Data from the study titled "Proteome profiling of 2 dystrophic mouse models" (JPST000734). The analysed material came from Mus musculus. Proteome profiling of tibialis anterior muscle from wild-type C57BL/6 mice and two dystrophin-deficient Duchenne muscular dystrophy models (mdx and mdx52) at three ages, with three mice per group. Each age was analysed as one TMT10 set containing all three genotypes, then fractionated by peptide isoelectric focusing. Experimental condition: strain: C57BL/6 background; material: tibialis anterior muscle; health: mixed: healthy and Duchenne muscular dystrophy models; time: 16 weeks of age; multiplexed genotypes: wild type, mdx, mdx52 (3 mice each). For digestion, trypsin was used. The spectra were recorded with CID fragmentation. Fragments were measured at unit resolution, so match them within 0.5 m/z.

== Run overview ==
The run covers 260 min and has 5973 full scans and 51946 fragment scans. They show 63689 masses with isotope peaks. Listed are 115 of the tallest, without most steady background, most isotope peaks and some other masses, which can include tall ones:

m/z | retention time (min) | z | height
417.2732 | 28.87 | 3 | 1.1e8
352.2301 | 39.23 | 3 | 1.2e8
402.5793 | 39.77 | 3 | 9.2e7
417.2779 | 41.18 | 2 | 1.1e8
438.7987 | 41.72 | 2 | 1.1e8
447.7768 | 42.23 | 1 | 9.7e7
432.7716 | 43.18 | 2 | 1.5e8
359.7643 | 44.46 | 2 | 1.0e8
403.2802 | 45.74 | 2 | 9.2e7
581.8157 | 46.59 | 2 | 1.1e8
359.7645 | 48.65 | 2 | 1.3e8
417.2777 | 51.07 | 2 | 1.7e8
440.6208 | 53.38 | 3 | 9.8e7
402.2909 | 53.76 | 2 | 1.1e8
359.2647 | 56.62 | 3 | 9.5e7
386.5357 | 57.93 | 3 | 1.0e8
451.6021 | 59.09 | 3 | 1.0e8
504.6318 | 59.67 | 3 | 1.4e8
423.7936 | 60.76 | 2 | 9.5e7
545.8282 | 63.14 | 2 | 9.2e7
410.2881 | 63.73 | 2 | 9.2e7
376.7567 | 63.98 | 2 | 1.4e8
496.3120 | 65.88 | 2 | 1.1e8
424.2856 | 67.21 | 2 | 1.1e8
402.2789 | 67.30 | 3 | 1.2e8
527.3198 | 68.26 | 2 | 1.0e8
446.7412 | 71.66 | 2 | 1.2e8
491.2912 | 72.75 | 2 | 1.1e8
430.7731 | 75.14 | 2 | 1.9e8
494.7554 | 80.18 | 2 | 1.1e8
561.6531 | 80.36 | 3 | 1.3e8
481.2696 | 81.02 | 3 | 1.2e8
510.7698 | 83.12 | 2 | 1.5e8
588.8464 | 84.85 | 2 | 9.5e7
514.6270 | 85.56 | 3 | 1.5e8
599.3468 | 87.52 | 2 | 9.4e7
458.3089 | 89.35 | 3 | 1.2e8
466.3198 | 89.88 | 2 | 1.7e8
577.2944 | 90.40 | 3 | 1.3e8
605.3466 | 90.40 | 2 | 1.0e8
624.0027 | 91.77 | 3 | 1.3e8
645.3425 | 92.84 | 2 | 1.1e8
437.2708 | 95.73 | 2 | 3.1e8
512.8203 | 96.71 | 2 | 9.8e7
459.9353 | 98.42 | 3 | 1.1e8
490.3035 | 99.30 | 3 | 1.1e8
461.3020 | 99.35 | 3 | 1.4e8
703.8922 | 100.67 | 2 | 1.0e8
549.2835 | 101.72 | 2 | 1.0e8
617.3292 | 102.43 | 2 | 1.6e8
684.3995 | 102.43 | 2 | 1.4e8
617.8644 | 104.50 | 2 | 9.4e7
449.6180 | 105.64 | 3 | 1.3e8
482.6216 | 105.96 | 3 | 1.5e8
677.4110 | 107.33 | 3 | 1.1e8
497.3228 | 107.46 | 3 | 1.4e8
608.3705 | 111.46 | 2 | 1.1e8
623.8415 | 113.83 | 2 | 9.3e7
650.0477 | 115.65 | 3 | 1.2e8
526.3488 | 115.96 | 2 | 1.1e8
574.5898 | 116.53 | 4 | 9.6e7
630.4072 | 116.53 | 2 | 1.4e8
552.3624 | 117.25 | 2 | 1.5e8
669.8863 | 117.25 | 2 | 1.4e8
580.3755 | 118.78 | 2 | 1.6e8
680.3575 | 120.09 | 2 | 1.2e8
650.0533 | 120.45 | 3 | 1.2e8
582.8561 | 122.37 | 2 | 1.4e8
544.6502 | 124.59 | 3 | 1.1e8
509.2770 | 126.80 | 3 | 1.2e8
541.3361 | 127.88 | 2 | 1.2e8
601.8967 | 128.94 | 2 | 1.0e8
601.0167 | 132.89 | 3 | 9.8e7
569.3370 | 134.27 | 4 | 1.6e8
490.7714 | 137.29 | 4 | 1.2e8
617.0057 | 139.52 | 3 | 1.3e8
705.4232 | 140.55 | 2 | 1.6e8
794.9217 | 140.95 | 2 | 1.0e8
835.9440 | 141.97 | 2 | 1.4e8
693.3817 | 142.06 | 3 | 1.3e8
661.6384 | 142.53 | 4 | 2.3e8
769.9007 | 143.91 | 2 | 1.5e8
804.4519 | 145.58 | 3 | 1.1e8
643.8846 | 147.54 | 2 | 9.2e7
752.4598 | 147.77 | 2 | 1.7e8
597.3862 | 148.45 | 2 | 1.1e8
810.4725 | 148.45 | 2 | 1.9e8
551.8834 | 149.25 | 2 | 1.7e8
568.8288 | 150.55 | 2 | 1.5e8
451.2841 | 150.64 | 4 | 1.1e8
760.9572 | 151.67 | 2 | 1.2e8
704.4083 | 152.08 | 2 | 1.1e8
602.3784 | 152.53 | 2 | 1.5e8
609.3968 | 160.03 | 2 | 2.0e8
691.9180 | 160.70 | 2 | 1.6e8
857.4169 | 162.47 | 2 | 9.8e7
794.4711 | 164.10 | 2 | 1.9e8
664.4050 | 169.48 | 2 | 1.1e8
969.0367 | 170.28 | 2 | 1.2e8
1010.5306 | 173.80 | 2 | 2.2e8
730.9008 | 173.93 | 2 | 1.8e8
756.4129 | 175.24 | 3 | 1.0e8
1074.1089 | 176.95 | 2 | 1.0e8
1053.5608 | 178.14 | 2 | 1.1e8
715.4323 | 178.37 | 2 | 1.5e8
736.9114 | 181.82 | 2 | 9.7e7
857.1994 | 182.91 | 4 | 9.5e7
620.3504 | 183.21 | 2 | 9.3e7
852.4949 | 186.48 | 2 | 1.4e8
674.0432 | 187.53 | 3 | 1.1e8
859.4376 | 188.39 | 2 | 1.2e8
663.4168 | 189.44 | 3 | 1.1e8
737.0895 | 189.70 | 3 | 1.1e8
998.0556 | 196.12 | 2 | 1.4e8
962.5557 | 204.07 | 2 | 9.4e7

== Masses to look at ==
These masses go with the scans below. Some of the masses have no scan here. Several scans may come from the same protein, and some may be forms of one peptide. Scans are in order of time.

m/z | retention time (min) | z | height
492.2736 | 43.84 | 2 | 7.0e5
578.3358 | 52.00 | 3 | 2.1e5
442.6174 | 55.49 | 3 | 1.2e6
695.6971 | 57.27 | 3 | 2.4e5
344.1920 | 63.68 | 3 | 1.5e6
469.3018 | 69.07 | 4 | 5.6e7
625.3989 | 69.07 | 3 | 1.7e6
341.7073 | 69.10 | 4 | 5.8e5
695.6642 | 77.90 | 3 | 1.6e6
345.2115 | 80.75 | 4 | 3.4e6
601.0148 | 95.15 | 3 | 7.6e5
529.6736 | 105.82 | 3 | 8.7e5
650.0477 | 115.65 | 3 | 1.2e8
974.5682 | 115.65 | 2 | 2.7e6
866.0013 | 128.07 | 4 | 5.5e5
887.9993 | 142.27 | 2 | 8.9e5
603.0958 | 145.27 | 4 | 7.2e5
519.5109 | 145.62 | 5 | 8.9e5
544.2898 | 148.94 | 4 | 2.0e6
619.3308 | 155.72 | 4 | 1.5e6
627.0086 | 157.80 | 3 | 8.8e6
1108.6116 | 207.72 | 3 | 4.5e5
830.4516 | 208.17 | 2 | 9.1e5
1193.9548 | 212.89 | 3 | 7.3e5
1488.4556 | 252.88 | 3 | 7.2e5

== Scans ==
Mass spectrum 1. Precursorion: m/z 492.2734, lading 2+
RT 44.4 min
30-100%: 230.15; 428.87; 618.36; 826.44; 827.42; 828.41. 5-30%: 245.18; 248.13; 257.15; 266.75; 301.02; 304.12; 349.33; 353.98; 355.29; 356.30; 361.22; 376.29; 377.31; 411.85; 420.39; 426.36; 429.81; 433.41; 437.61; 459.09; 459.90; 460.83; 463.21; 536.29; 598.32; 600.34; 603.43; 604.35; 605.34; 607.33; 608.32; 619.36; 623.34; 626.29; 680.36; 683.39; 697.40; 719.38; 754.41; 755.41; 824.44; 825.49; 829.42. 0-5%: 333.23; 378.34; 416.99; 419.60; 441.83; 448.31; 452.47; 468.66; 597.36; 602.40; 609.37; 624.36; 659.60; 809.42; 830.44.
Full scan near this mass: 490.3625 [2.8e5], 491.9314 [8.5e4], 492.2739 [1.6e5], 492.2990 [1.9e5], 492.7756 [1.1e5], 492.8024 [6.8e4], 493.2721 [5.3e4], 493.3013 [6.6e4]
Peptide: no peptide assigned

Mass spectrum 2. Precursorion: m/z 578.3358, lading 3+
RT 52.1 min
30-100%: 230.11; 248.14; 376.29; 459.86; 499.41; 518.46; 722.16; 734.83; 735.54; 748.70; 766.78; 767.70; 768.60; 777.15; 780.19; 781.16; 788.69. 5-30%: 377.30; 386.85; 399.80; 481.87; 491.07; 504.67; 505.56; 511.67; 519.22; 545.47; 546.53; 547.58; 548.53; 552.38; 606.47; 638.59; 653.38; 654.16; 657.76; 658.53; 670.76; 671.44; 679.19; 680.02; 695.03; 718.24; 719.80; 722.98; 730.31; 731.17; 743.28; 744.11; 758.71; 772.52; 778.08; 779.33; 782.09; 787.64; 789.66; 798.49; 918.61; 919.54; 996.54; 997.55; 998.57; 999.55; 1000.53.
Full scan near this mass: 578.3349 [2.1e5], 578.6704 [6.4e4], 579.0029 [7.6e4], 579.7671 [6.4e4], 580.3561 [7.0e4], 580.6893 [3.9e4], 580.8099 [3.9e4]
Peptide: (tmt)-NIPVTLIDM(ox)DK(tmt) (0.75)
Source protein: Ganglioside-induced differentiation-associated protein 2 (Gdap2, Q9DBL2), if the peptide is right
Marked peaks:
- y1, 376.29
- b4, 653.38
- y1 M+1, 377.30
- b7++ or y2, 491.07

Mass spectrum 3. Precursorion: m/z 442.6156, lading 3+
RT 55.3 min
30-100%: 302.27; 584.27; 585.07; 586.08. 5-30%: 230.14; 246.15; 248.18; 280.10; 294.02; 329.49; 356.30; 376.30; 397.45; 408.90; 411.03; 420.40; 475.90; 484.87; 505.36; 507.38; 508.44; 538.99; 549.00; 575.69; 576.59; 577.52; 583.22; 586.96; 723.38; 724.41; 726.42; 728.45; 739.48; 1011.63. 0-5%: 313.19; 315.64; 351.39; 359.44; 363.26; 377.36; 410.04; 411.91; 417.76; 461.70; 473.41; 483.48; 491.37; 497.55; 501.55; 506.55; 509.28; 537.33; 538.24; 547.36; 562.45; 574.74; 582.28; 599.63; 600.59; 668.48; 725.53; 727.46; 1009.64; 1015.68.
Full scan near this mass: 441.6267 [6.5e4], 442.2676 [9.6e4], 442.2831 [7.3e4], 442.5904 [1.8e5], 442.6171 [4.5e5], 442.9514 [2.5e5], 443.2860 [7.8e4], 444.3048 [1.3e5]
Peptide: (tmt)-VWPGALPK(tmt) (0.40); (tmt)-ALSPQRIRR (0.05)
Source protein: Ankyrin repeat and SOCS box protein 10 (Asb10, Q91ZT7), if the peptide is right
Marked peaks under the best match:
- a3, 584.27
- y1, 376.30
- b7++, 475.90
- y2, 473.41
- y1 M+1, 377.36

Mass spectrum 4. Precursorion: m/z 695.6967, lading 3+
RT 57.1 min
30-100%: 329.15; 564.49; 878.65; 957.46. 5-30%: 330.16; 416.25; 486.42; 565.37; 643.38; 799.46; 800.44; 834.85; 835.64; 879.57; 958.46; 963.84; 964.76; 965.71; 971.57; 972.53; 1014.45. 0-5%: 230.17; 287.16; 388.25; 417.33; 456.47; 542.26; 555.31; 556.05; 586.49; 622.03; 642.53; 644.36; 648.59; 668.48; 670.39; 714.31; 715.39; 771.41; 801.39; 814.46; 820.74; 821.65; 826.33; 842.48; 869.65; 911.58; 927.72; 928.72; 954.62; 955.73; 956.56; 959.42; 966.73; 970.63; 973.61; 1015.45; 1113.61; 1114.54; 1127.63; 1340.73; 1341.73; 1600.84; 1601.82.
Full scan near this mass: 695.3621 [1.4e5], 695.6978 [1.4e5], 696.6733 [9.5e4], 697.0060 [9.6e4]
Peptide: unassigned

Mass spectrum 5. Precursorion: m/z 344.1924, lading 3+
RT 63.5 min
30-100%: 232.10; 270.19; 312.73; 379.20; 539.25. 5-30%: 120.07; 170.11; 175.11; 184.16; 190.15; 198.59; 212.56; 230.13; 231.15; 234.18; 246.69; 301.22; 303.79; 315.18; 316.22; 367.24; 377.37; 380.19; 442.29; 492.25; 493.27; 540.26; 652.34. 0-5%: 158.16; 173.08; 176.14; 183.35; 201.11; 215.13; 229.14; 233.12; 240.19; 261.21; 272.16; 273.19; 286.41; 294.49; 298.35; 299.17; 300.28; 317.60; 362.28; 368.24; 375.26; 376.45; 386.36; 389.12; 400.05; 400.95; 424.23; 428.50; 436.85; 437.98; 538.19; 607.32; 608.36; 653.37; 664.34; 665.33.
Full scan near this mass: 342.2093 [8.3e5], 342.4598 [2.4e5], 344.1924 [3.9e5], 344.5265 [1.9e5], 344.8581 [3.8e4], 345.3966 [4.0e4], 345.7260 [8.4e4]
Peptide: (tmt)-HGDIFGR (0.99)
Source protein: Ryanodine receptor 1 (Ryr1, E9PZQ0)
Marked peaks:
- b3++, 270.19
- y3, 379.20
- b3, 539.25
- y2, 232.10
- y4, 492.25
- b1++, 184.16
- b1, 367.24
- y3 M+1, 380.19
- b4, 652.34
- b3 M+1, 540.26
- b2++, 212.56
- F immonium, 120.07
- y4++, 246.69
- y1, 175.11
- y4 M+1, 493.27
- b2, 424.23
- y5, 607.32
- y6, 664.34
- b1 M+1, 368.24
- y5 M+1, 608.36
- b4 M+1, 653.37
- y6 M+1, 665.33

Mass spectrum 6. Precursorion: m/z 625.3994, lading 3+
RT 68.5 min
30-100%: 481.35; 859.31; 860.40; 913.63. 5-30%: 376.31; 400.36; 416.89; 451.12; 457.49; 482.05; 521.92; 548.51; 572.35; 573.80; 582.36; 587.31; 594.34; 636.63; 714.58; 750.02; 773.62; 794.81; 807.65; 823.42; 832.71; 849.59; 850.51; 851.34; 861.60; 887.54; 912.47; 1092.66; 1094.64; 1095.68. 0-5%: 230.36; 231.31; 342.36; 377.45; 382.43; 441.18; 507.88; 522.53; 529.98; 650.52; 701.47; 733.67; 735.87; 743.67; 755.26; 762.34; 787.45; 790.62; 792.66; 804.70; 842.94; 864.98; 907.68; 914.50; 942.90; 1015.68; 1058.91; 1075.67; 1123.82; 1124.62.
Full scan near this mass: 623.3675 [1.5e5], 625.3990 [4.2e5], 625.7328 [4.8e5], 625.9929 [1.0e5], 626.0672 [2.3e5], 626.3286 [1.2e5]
Peptide: (tmt)-K(tmt)NPDEVK(tmt)K(tmt) (0.99)
Source protein: Parvalbumin alpha (Pvalb, P32848)
Marked peaks:
- y4++, 481.35
- b4, 913.63
- y6++ or b1, 587.31
- b4++, 457.49
- y1, 376.31
- y3++, 416.89
- y3, 832.71
- b7++, 750.02
- b5++, 521.92
- b4 M+1, 914.50
- b2, 701.47
- y2, 733.67

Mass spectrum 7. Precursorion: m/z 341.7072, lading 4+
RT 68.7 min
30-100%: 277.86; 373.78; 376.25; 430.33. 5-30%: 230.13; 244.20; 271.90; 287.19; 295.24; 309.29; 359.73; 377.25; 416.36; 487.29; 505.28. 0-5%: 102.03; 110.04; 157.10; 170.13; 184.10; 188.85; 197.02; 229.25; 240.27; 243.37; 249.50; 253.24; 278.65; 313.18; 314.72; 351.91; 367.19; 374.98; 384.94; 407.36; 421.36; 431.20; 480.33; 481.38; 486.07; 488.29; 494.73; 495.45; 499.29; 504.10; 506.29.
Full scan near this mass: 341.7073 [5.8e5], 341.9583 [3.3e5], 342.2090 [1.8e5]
Peptide: (tmt)-HIHELEK(tmt) (0.80)
Source protein: Myosin-4 (Myh4, Q5SX39) (or a close relative), if the peptide is right
Marked peaks:
- b4++, 373.78
- b5++, 430.33
- y1, 376.25
- y2-H2O, 487.29
- b3++, 309.29
- y2, 505.28
- b5+++, 287.19
- y1 M+1, 377.25
- b2, 480.33
- b6++, 494.73
- b1, 367.19
- y2 M+1, 506.29

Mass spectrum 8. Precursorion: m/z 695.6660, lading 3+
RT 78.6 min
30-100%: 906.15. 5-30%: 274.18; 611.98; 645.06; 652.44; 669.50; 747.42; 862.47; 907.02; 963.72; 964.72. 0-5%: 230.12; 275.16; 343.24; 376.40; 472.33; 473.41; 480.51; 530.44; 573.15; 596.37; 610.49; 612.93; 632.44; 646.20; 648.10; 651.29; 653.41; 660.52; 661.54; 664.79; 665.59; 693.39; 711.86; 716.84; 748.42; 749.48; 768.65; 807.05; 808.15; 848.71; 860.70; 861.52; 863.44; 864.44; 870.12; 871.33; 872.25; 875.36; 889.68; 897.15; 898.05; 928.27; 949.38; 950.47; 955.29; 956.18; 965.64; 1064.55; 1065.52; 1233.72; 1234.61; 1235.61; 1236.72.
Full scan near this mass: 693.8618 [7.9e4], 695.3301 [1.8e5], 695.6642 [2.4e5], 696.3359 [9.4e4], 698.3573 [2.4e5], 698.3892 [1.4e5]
Peptide: unidentified

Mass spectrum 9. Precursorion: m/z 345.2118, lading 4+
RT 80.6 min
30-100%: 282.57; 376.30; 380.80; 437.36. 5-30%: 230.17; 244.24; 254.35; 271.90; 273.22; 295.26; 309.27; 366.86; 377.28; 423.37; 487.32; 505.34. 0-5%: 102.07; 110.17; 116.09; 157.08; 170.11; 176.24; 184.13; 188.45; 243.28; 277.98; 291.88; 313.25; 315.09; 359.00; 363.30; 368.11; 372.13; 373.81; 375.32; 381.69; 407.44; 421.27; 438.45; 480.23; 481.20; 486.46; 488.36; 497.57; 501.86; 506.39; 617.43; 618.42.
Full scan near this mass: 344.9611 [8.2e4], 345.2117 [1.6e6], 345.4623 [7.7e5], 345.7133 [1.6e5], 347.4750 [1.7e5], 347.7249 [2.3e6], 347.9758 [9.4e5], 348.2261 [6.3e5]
Peptide: (tmt)-HHLE(me)LEK(tmt) (0.40)
Source protein: Zinc finger protein 280D (Znf280d, Q68FE8) (or a close relative), if the peptide is right
Marked peaks:
- b4++, 380.80
- b5++, 437.36
- y1, 376.30
- b3++, 309.27
- y2-H2O or b2-NH3, 487.32
- y2, 505.34
- y1 M+1, 377.28
- b6++, 501.86
- b3, 617.43
- b1++, 184.13

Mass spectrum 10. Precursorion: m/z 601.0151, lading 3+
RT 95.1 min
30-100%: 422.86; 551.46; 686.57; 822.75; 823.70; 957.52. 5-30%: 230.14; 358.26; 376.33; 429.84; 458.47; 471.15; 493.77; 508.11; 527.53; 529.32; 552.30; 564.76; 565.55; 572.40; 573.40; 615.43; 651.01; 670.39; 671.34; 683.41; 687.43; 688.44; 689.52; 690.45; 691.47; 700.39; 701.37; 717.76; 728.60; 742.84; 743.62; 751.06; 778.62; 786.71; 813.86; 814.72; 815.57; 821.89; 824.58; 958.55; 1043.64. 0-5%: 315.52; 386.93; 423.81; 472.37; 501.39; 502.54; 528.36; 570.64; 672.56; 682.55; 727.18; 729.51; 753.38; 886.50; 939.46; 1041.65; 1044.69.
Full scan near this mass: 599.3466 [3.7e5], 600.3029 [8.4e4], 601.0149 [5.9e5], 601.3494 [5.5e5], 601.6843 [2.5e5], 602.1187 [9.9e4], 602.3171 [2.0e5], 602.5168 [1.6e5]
Peptide: (tmt)-AK(tmt)ADAADQAALAAR (0.99)
Source protein: Junctophilin-1 (Jph1, Q9ET80)
Marked peaks:
- b4++, 422.86
- b7++, 551.46
- b10++, 686.57
- y10, 957.52
- y7, 700.39
- b8++, 615.43
- b9++, 651.01
- y6 or y12++, 572.40
- y10 M+1, 958.55
- y7 M+1, 701.37
- b11++, 742.84
- b12++, 778.62
- y13++, 751.06
- y5, 501.39
- y9, 886.50

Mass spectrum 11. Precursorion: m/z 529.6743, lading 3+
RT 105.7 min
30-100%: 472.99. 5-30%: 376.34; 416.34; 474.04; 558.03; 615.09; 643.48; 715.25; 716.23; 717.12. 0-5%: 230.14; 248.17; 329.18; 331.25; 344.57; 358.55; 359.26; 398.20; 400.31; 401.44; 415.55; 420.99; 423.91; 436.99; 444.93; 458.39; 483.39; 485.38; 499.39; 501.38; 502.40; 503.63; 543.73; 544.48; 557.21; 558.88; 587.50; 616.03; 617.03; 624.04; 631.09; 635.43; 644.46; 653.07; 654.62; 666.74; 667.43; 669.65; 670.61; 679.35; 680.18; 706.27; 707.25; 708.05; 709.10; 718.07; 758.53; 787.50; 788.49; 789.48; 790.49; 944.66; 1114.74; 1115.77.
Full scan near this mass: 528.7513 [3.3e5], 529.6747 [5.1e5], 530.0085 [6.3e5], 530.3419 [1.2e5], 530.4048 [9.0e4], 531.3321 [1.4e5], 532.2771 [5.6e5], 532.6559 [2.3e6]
Peptide: (tmt)-EK(tmt)LDVAPK(tmt) (0.99)
Source protein: Ryanodine receptor 1 (Ryr1, E9PZQ0)
Marked peaks:
- b4++, 472.99
- y4, 643.48
- b6++, 558.03
- y7++, 615.09
- y1, 376.34
- y3, 544.48
- y4 M+1, 644.46
- b3++, 415.55
- y5, 758.53

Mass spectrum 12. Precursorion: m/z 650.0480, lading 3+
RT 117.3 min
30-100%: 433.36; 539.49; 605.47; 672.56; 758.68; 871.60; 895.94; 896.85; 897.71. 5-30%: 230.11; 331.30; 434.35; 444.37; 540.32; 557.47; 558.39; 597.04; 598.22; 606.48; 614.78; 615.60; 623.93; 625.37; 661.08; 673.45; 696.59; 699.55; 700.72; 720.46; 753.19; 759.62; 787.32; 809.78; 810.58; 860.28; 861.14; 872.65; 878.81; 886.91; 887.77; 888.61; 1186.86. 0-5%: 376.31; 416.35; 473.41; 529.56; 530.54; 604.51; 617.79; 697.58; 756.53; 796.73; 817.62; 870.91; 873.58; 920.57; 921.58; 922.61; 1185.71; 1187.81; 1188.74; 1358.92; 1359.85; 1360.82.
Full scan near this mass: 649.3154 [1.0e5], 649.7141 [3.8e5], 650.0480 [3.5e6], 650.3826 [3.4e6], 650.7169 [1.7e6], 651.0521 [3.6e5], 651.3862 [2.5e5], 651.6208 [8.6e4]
Peptide: (tmt)-TLLAAGDK(tmt)DGDGK(tmt) (0.99)
Source protein: Parvalbumin alpha (Pvalb, P32848)
Marked peaks:
- b11++, 758.68
- y6++ or b3-H2O, 539.49
- y2, 433.36
- b9++, 672.56
- b7, 871.60
- y4, 605.47
- y10++, 696.59
- b3, 557.47
- y12++, 809.78
- y11++, 753.19
- b7 M+1, 872.65
- b2, 444.37
- y2 M+1, 434.35
- y4 M+1, 606.48
- b3 M+1, 558.39
- y9++, 661.08
- b1, 331.30
- b8++, 614.78
- b5, 699.55
- y8++, 625.37
- y5, 720.46
- y7++, 597.04
- a3, 529.56
- y1, 376.31
- b6, 756.53

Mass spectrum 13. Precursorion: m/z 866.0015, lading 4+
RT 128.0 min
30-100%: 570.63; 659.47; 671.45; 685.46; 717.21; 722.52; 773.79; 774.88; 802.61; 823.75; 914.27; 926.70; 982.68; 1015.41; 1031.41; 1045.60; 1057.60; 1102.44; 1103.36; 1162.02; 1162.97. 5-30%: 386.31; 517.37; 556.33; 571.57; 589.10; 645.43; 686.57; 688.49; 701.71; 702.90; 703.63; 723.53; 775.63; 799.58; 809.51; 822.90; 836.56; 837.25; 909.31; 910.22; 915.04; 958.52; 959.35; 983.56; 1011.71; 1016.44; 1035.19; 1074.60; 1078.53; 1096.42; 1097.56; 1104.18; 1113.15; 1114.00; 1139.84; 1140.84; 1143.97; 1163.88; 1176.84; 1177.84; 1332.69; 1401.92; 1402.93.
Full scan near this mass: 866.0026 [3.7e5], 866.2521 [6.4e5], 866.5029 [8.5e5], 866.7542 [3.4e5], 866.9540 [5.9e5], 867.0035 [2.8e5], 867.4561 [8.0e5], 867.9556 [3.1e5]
Peptide: (tmt)-EASPAPK(tmt)PPVLVSPSGSPQPK(tmt)PGPPQAR (0.99)
Source protein: Junctional sarcoplasmic reticulum protein 1 (Jsrp1, Q3MI48)
Marked peaks:
- y21++, 1162.02
- b7++, 570.63
- y23+++, 926.70
- y7, 722.52
- b11++ or y13++, 773.79
- b10++, 717.21
- y18++, 1015.41
- y25+++, 982.68
- b21+++, 914.27
- b5, 685.46
- y16++, 909.31
- y9++, 589.10
- y9, 1176.84
- y11++, 701.71
- b3, 517.37
- b7, 1139.84
- y17++ or b15++, 958.52
- y26+++, 1011.71
- y9 M+1, 1177.84
- y7 M+1, 723.53
- y20++, 1113.15
- b7 M+1, 1140.84
- y27+++, 1035.19
- y11, 1401.92
- b5 M+1, 686.57
- y11 M+1, 1402.93

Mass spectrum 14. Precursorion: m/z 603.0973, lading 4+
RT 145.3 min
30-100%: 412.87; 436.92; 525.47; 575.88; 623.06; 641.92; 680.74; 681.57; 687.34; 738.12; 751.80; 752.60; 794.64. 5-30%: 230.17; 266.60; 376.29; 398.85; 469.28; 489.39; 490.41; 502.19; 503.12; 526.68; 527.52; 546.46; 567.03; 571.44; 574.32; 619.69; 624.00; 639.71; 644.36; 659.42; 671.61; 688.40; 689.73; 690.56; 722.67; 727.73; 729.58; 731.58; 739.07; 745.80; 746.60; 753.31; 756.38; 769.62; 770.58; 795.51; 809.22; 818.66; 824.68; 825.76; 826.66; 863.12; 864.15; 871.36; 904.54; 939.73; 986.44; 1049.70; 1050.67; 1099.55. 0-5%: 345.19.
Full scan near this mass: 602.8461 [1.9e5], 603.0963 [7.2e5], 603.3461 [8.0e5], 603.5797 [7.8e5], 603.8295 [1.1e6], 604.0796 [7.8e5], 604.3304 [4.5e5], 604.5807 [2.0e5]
Peptide: (tmt)-GLK(tmt)DMELDTSSIEK(tmt)R (0.99)
Source protein: Ryanodine receptor 1 (Ryr1, E9PZQ0)
Marked peaks:
- b8++, 680.74
- y7++, 525.47
- b4++, 436.92
- y11++, 769.62
- b14+++, 745.80
- b6++, 567.03
- y2++, 266.60
- b13++, 939.73
- y7, 1049.70
- a3, 729.58
- y9++, 639.71
- b9++, 731.58
- y3-NH3, 644.36

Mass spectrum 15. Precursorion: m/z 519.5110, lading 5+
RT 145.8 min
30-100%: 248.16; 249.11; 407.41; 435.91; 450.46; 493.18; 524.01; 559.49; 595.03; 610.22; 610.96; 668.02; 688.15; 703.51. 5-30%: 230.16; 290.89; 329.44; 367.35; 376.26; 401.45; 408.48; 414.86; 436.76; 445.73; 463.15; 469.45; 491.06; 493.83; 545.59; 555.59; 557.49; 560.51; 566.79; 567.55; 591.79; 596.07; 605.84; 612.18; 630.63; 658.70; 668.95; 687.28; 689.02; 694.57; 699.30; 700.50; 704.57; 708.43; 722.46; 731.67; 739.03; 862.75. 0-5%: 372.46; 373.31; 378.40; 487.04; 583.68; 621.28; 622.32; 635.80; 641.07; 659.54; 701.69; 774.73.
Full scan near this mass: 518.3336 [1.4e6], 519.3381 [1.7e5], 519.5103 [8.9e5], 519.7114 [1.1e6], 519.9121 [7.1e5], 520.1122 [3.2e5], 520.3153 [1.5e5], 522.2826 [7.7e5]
Peptide: (tmt)-K(tmt)AIGAFAAADSFDHK(tmt)K(tmt) (0.99)
Source protein: Parvalbumin alpha (Pvalb, P32848)
Marked peaks:
- a1 or b7++, 559.49
- b8++, 595.03
- y3++, 435.91
- b10++, 688.15
- y7++, 668.02
- b6++, 524.01
- b5++, 450.46
- y9+++ or y4++, 493.18
- y8++, 703.51
- y5++, 566.79
- y2++, 367.35
- y8+++, 469.45
- b9++, 630.63
- y9++, 739.03
- y1, 376.26
- b11++, 731.67
- b4++, 414.86
- y8-H2O++, 694.57
- b13++, 862.75
- y10++, 774.73

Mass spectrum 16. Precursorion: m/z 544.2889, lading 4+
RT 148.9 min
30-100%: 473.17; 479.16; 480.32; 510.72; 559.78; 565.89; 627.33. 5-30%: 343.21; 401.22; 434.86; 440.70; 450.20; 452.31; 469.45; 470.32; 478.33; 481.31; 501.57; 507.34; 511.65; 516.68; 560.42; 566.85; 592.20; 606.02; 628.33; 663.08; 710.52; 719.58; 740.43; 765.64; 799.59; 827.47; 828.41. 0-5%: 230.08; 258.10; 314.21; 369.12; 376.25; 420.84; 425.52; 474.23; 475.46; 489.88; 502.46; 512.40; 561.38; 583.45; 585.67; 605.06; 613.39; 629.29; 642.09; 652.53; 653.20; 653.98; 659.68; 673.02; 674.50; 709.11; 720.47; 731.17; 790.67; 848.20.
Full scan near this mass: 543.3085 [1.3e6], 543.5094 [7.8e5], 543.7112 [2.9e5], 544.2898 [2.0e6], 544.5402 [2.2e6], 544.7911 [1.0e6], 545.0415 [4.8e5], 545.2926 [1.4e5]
Peptide: (tmt)-LHPC(cam)LVNFHSLPEPER (0.99)
Source protein: Ryanodine receptor 1 (Ryr1, E9PZQ0)
Marked peaks:
- y14+++, 565.89
- b2, 480.32
- y5, 627.33
- b10+++, 479.16
- b8++, 606.02
- y7, 827.47
- y5 M+1, 628.33
- b2 M+1, 481.31
- b9+++, 450.20
- y3, 401.22
- b13+++, 592.20
- y12++, 719.58
- y12-H2O++, 710.52
- y13++, 799.59
- b11+++, 516.68
- b1, 343.21
- a2, 452.31
- y6, 740.43
- y7 M+1, 828.41
- b9++, 674.50
- y10++, 613.39

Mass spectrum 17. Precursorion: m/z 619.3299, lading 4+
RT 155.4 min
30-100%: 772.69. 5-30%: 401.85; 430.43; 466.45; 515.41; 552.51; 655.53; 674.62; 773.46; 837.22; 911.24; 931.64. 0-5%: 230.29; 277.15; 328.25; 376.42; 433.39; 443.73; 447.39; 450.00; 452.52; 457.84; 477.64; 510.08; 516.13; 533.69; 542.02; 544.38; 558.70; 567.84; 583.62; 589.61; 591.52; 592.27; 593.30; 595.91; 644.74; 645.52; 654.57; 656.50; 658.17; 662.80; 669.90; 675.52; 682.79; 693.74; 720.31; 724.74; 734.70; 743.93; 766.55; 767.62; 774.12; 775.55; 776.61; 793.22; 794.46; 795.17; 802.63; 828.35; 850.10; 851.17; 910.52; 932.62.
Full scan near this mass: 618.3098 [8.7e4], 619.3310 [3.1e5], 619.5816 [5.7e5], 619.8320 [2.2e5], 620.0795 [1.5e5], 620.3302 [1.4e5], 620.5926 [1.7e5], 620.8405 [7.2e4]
Peptide: (tmt)-SLPQFEPVPLEHPHYEVAR (0.98)
Source protein: Ryanodine receptor 1 (Ryr1, E9PZQ0)
Marked peaks:
- y13++, 772.69
- y11++, 674.62
- b4, 655.53
- b6++, 466.45
- b6, 931.64
- b2, 430.43
- y14++, 837.22
- b4 M+1, 656.50
- b6 M+1, 932.62

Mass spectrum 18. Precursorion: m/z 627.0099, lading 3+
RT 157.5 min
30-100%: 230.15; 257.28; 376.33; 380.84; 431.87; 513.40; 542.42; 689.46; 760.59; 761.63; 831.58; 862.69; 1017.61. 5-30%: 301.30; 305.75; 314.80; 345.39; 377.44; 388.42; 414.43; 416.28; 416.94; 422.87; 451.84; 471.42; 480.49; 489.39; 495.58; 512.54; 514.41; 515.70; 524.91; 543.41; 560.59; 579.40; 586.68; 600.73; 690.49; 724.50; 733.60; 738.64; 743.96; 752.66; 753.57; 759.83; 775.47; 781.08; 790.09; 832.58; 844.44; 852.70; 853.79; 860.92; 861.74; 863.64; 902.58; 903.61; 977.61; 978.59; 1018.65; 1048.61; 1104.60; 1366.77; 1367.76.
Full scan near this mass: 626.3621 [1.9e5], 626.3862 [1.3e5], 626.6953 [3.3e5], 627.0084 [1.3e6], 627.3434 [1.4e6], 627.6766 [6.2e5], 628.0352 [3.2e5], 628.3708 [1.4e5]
Peptide: (tmt)-AIGAFAAADSFDHK(tmt) (0.99)
Source protein: Parvalbumin alpha (Pvalb, P32848)
Marked peaks:
- y2, 513.40
- y5++, 431.87
- b5, 689.46
- y1, 376.33
- y5, 862.69
- b9, 1017.61
- b6, 760.59
- b7, 831.58
- b6++, 380.84
- b4, 542.42
- y2++, 257.28
- b13++, 752.66
- y4, 775.47
- y2 M+1, 514.41
- y3++, 314.80
- y5 M+1, 863.64
- b9 M+1, 1018.65
- b8, 902.58
- y6, 977.61
- b5 M+1, 690.49
- y6++ or y12+++, 489.39
- y7++, 524.91
- b12, 1366.77
- b12 M+1, 1367.76
- y13++, 790.09
- b7++, 416.28
- y12++, 733.60
- y8++, 560.59
- b7 M+1, 832.58
- b3, 471.42
- b4 M+1, 543.41
- b5++, 345.39
- b8 M+1, 903.61
- y1 M+1, 377.44
- b10, 1104.60
- b2, 414.43
- y13-H2O++, 781.08
- y4++, 388.42
- y7, 1048.61
- y6 M+1, 978.59
- b1, 301.30
- y12-H2O++, 724.50
- y7-H2O++, 515.70
- b8++, 451.84
- y5-H2O, 844.44

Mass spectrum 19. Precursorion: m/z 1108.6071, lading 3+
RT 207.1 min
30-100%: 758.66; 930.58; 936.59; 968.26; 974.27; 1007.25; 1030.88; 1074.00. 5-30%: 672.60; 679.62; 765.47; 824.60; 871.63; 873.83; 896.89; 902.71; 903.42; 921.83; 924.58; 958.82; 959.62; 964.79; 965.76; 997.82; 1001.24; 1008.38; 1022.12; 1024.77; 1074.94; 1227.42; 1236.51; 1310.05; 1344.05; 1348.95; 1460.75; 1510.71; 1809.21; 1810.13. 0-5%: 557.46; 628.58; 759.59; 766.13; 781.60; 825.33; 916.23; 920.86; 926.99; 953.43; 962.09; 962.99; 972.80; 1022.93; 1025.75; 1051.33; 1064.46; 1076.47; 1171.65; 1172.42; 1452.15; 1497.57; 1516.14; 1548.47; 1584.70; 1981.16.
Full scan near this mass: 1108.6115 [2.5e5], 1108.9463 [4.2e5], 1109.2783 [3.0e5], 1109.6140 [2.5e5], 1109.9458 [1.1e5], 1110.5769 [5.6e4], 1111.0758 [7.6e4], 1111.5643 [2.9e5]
Against scan 12, this peptide measures about 1375.68 Da heavier. The peaks in common include that scan's b3, b7, b9++ and b11++. Moved by the same mass, divided by the ion's charge: scan 12's y4 to 1981.16 (y17 here), y9++ to 1348.95 (y22++ here), y12++ to 1497.57 (y25++ here).
Peptide: (tmt)-TLLAAGDK(tmt)DGDGK(tmt)IGVE(me)EFSTLVAES (0.70); (tmt)-TLLAAGDK(tmt)DGDGK(tmt)IGVEE(me)FSTLVAES (0.15)
Source protein: Parvalbumin alpha (Pvalb, P32848), if the peptide is right
Marked peaks under the best match:
- b23+++, 1007.25
- b22+++, 974.27
- b25+++, 1074.00
- b24+++, 1030.88
- b11++, 758.66
- b21+++, 936.59
- b9++, 672.60
- b19+++, 873.83
- b7, 871.63
- b20+++, 902.71
- b18+++, 824.60
- b18++, 1236.51
- y19++ or b18-H2O++, 1227.42
- b23-H2O+++ or b23-NH3+++, 1001.24
- b19++, 1310.05
- b14++, 1022.12
- y22++, 1348.95
- b3, 557.46
- y25++, 1497.57
- b4, 628.58
- y17, 1981.16
- b17++, 1171.65

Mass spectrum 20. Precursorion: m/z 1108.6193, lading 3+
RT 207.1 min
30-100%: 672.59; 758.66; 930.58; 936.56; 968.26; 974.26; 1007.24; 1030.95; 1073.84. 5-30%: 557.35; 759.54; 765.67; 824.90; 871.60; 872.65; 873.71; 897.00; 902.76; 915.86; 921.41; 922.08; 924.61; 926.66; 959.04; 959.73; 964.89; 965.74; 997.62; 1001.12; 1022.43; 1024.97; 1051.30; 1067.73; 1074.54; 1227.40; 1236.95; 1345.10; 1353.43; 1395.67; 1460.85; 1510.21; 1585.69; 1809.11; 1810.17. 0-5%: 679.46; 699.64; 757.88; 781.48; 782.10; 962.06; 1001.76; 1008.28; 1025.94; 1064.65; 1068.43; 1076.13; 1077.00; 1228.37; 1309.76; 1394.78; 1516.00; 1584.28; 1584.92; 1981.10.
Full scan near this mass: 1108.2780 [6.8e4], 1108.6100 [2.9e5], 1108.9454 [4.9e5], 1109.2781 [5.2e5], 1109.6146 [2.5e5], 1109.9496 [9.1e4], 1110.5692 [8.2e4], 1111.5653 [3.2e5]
Peptide: (tmt)-TLLAAGDK(tmt)DGDGK(tmt)IGVE(me)EFSTLVAES (0.20); (tmt)-TLLAAGDK(tmt)DGDGK(tmt)IGVEE(me)FSTLVAES (0.20)
Source protein: Parvalbumin alpha (Pvalb, P32848), if the peptide is right
Marked peaks under the best match:
- b23+++, 1007.24
- b22+++, 974.26
- b24+++, 1030.95
- b25+++, 1073.84
- b11++, 758.66
- b21+++, 936.56
- b9++, 672.59
- b7, 871.60
- b20+++, 902.76
- b18+++, 824.90
- b19+++, 873.71
- y19++ or b18-H2O++, 1227.40
- b23-H2O+++, 1001.12
- y15 M+1, 1810.17
- y15, 1809.11
- b14++, 1022.43
- b3, 557.35
- b20++, 1353.43
- b7 M+1, 872.65
- b11, 1516.00
- y17, 1981.10
- b19++, 1309.76
- b5, 699.64

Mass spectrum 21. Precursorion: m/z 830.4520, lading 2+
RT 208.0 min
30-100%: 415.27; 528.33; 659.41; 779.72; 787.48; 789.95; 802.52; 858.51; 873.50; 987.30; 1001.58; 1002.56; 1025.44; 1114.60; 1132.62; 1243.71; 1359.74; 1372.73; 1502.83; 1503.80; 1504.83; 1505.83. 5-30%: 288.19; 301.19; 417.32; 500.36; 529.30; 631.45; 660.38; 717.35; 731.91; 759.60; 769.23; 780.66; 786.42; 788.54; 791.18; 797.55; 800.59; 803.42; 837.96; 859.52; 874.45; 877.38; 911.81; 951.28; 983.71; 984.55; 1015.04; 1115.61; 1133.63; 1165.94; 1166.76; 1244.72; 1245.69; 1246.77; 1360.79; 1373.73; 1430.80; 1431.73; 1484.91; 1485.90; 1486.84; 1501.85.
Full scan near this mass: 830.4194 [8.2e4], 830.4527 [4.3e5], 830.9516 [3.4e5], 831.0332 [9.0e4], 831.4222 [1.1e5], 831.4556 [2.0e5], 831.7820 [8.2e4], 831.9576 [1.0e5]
Peptide: (tmt)-AGTEAQARETQLR (0.99)
Source protein: Plasmalemma vesicle-associated protein (Plvap, Q91VC4)
Marked peaks:
- y8, 1001.58
- b7, 858.51
- b6, 787.48
- b11, 1372.73
- b5, 659.41
- y12, 1359.74
- y7, 873.50
- y8 M+1, 1002.56
- y6, 802.52
- b11 M+1, 1373.73
- y12 M+1, 1360.79
- y2, 288.19
- y4-NH3, 500.36
- y8-NH3, 984.55
- b12, 1485.90
- b6 M+1, 788.54
- b10, 1244.72
- b7 M+1, 859.52
- b5 M+1, 660.38
- b12 M+1, 1486.84
- b1, 301.19
- y7 M+1, 874.45
- a5, 631.45
- y6 M+1, 803.42

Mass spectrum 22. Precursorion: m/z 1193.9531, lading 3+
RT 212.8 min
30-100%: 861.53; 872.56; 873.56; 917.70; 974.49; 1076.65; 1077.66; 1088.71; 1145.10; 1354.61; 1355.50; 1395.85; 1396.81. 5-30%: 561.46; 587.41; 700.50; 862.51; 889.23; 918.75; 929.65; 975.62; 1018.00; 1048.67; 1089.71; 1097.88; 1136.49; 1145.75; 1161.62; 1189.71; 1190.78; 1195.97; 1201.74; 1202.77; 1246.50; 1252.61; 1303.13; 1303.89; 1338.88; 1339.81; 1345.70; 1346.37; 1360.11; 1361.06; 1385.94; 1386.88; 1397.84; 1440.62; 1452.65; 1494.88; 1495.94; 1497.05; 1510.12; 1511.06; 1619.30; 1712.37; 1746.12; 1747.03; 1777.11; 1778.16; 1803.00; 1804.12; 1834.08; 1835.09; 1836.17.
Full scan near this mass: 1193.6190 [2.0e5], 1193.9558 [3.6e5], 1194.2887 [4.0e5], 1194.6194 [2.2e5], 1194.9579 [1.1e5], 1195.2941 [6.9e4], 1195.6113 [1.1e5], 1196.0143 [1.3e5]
Peptide: (tmt)-DIEIGDGFLPVC(cam)SLGPGQVGHLN(deam)LGQDVSSLR (0.45); (tmt)-DIEIGDGFLPVC(cam)SLGPGQ(deam)VGHLNLGQDVSSLR (0.35); (tmt)-DIEIGDGFLPVC(cam)SLGPGQVGHLNLGQ(deam)DVSSLR (0.10)
Source protein: Ryanodine receptor 1 (Ryr1, E9PZQ0)
Marked peaks under the best match:
- b6, 872.56
- b8, 1076.65
- y26++, 1354.61
- y13, 1396.81
- y9 or y19++, 974.49
- y8, 861.53
- b6 M+1, 873.56
- b8 M+1, 1077.66
- y5, 561.46
- b3, 587.41
- b23++, 1303.89
- b4, 700.50
- b9 or b21++, 1189.71
- y11, 1202.77
- b7, 929.65
- y13 M+1, 1397.84
- b14, 1746.12
- y8 M+1, 862.51
- a8, 1048.67
- b15, 1803.00
- b11, 1385.94
- b15 M+1, 1804.12
- b14 M+1, 1747.03
- b22++, 1246.50
- b11 M+1, 1386.88
- y24++, 1252.61
- y12, 1339.81
- y20++, 1018.00

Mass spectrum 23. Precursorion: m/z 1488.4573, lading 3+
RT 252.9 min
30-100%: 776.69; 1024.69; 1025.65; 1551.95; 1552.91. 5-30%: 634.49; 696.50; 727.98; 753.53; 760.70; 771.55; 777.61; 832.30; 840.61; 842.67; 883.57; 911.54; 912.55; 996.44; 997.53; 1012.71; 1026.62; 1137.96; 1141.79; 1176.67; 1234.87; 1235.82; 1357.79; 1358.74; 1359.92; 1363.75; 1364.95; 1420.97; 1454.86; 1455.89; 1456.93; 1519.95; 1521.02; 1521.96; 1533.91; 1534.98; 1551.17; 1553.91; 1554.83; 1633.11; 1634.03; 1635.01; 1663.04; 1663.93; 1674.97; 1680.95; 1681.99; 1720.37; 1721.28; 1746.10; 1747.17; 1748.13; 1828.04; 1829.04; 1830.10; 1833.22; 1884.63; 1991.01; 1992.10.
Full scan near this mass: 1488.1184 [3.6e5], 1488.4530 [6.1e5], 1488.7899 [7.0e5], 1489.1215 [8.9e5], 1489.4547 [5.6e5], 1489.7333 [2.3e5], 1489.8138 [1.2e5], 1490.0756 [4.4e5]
Peptide: (tmt)-GSGPPAGSALPIEGVILSLQDLIGYFEPPSEELQHEEK(tmt) as its M+1 isotope (0.55); (tmt)-GSGPPAGSALPIEGVILSLQ(deam)DLIGYFEPPSEELQHEEK(tmt) (0.20)
Source protein: Ryanodine receptor 1 (Ryr1, E9PZQ0), if the peptide is right
Marked peaks under the best match:
- b10, 1024.69
- y11, 1551.95
- y11++, 776.69
- y11 M+1, 1552.91
- b10 M+1, 1025.65
- b9, 911.54
- y13, 1828.04
- y13 M+1, 1829.04
- b13 or y36+++, 1363.75
- b17, 1746.10
- y17++, 1137.96
- b16, 1633.11
- b17 M+1, 1747.17
- b16 M+1, 1634.03
- y4, 771.55
- b8, 840.61
- y9, 1357.79
- b15, 1519.95
- b12, 1234.87
- y12, 1680.95
- b15 M+1, 1521.02
- b9 M+1, 912.55
- y10, 1454.86
- b6, 696.50
- b12 M+1, 1235.82
- y6, 1012.71
- y12 M+1, 1681.99
- y10 M+1, 1455.89
- y28++, 1720.37
- y7, 1141.79
- y14, 1991.01
- y3, 634.49
- y11-H2O, 1533.91
- a9, 883.57
- y14 M+1, 1992.10
- y9 M+1, 1358.74
- b14, 1420.97
- y10++, 727.98
- b18, 1833.22
- b15++, 760.70

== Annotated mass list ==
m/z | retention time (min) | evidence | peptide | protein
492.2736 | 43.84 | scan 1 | not assigned | -
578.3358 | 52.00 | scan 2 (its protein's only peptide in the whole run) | (tmt)-NIPVTLIDM(ox)DK(tmt) (uncertain) | Gdap2, if the peptide is right (rests on one peptide)
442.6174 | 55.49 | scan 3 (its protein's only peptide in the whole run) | (tmt)-VWPGALPK(tmt) (only a guess) | Asb10, if the peptide is right (rests on one peptide)
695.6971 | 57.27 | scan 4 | not assigned | -
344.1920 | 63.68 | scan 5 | (tmt)-HGDIFGR | Ryr1
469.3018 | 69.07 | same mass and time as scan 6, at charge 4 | (tmt)-K(tmt)NPDEVK(tmt)K(tmt) | Pvalb
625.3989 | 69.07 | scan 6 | (tmt)-K(tmt)NPDEVK(tmt)K(tmt) | Pvalb
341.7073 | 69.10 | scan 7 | (tmt)-HIHELEK(tmt) (uncertain) | Myh4 (or a close relative), if the peptide is right
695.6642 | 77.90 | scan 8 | not assigned | -
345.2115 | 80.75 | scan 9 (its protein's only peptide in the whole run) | (tmt)-HHLE(me)LEK(tmt) (only a guess) | Znf280d (or a close relative), if the peptide is right (rests on one peptide)
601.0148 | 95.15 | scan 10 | (tmt)-AK(tmt)ADAADQAALAAR | Jph1
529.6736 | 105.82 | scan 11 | (tmt)-EK(tmt)LDVAPK(tmt) | Ryr1
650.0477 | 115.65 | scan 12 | (tmt)-TLLAAGDK(tmt)DGDGK(tmt) | Pvalb
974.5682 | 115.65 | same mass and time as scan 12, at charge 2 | (tmt)-TLLAAGDK(tmt)DGDGK(tmt) | Pvalb
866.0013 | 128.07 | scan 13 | (tmt)-EASPAPK(tmt)PPVLVSPSGSPQPK(tmt)PGPPQAR | Jsrp1
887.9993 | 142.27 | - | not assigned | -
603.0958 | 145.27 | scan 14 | (tmt)-GLK(tmt)DMELDTSSIEK(tmt)R | Ryr1
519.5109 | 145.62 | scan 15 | (tmt)-K(tmt)AIGAFAAADSFDHK(tmt)K(tmt) | Pvalb
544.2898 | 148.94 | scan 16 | (tmt)-LHPC(cam)LVNFHSLPEPER | Ryr1
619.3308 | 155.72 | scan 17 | (tmt)-SLPQFEPVPLEHPHYEVAR | Ryr1
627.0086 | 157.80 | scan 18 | (tmt)-AIGAFAAADSFDHK(tmt) | Pvalb
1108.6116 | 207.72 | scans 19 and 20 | (tmt)-TLLAAGDK(tmt)DGDGK(tmt)IGVE(me)EFSTLVAES (uncertain) | Pvalb, if the peptide is right
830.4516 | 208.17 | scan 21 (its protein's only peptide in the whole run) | (tmt)-AGTEAQARETQLR | Plvap (rests on one peptide)
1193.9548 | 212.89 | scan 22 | (tmt)-DIEIGDGFLPVC(cam)SLGPGQVGHLN(deam)LGQDVSSLR (site uncertain) | Ryr1
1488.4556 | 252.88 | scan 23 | (tmt)-GSGPPAGSALPIEGVILSLQDLIGYFEPPSEELQHEEK(tmt) as its M+1 isotope (uncertain) | Ryr1, if the peptide is right

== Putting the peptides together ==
- Scans 5, 11, 14, 16, 17 and 22: 6 peptides of Ryanodine receptor 1 (Ryr1, E9PZQ0). These scans cover residues 322-329, 904-919, 1182-1213, 1242-1260, 2941-2955 and 4726-4732 of its 5035 residues. Scan 23 may belong here too.
- Scans 6, 12, 15 and 18: 4 peptides of Parvalbumin alpha (Pvalb, P32848). These scans cover residues 14-29, 39-46 and 85-97 of its 110 residues. Scans 19 and 20 may belong here too.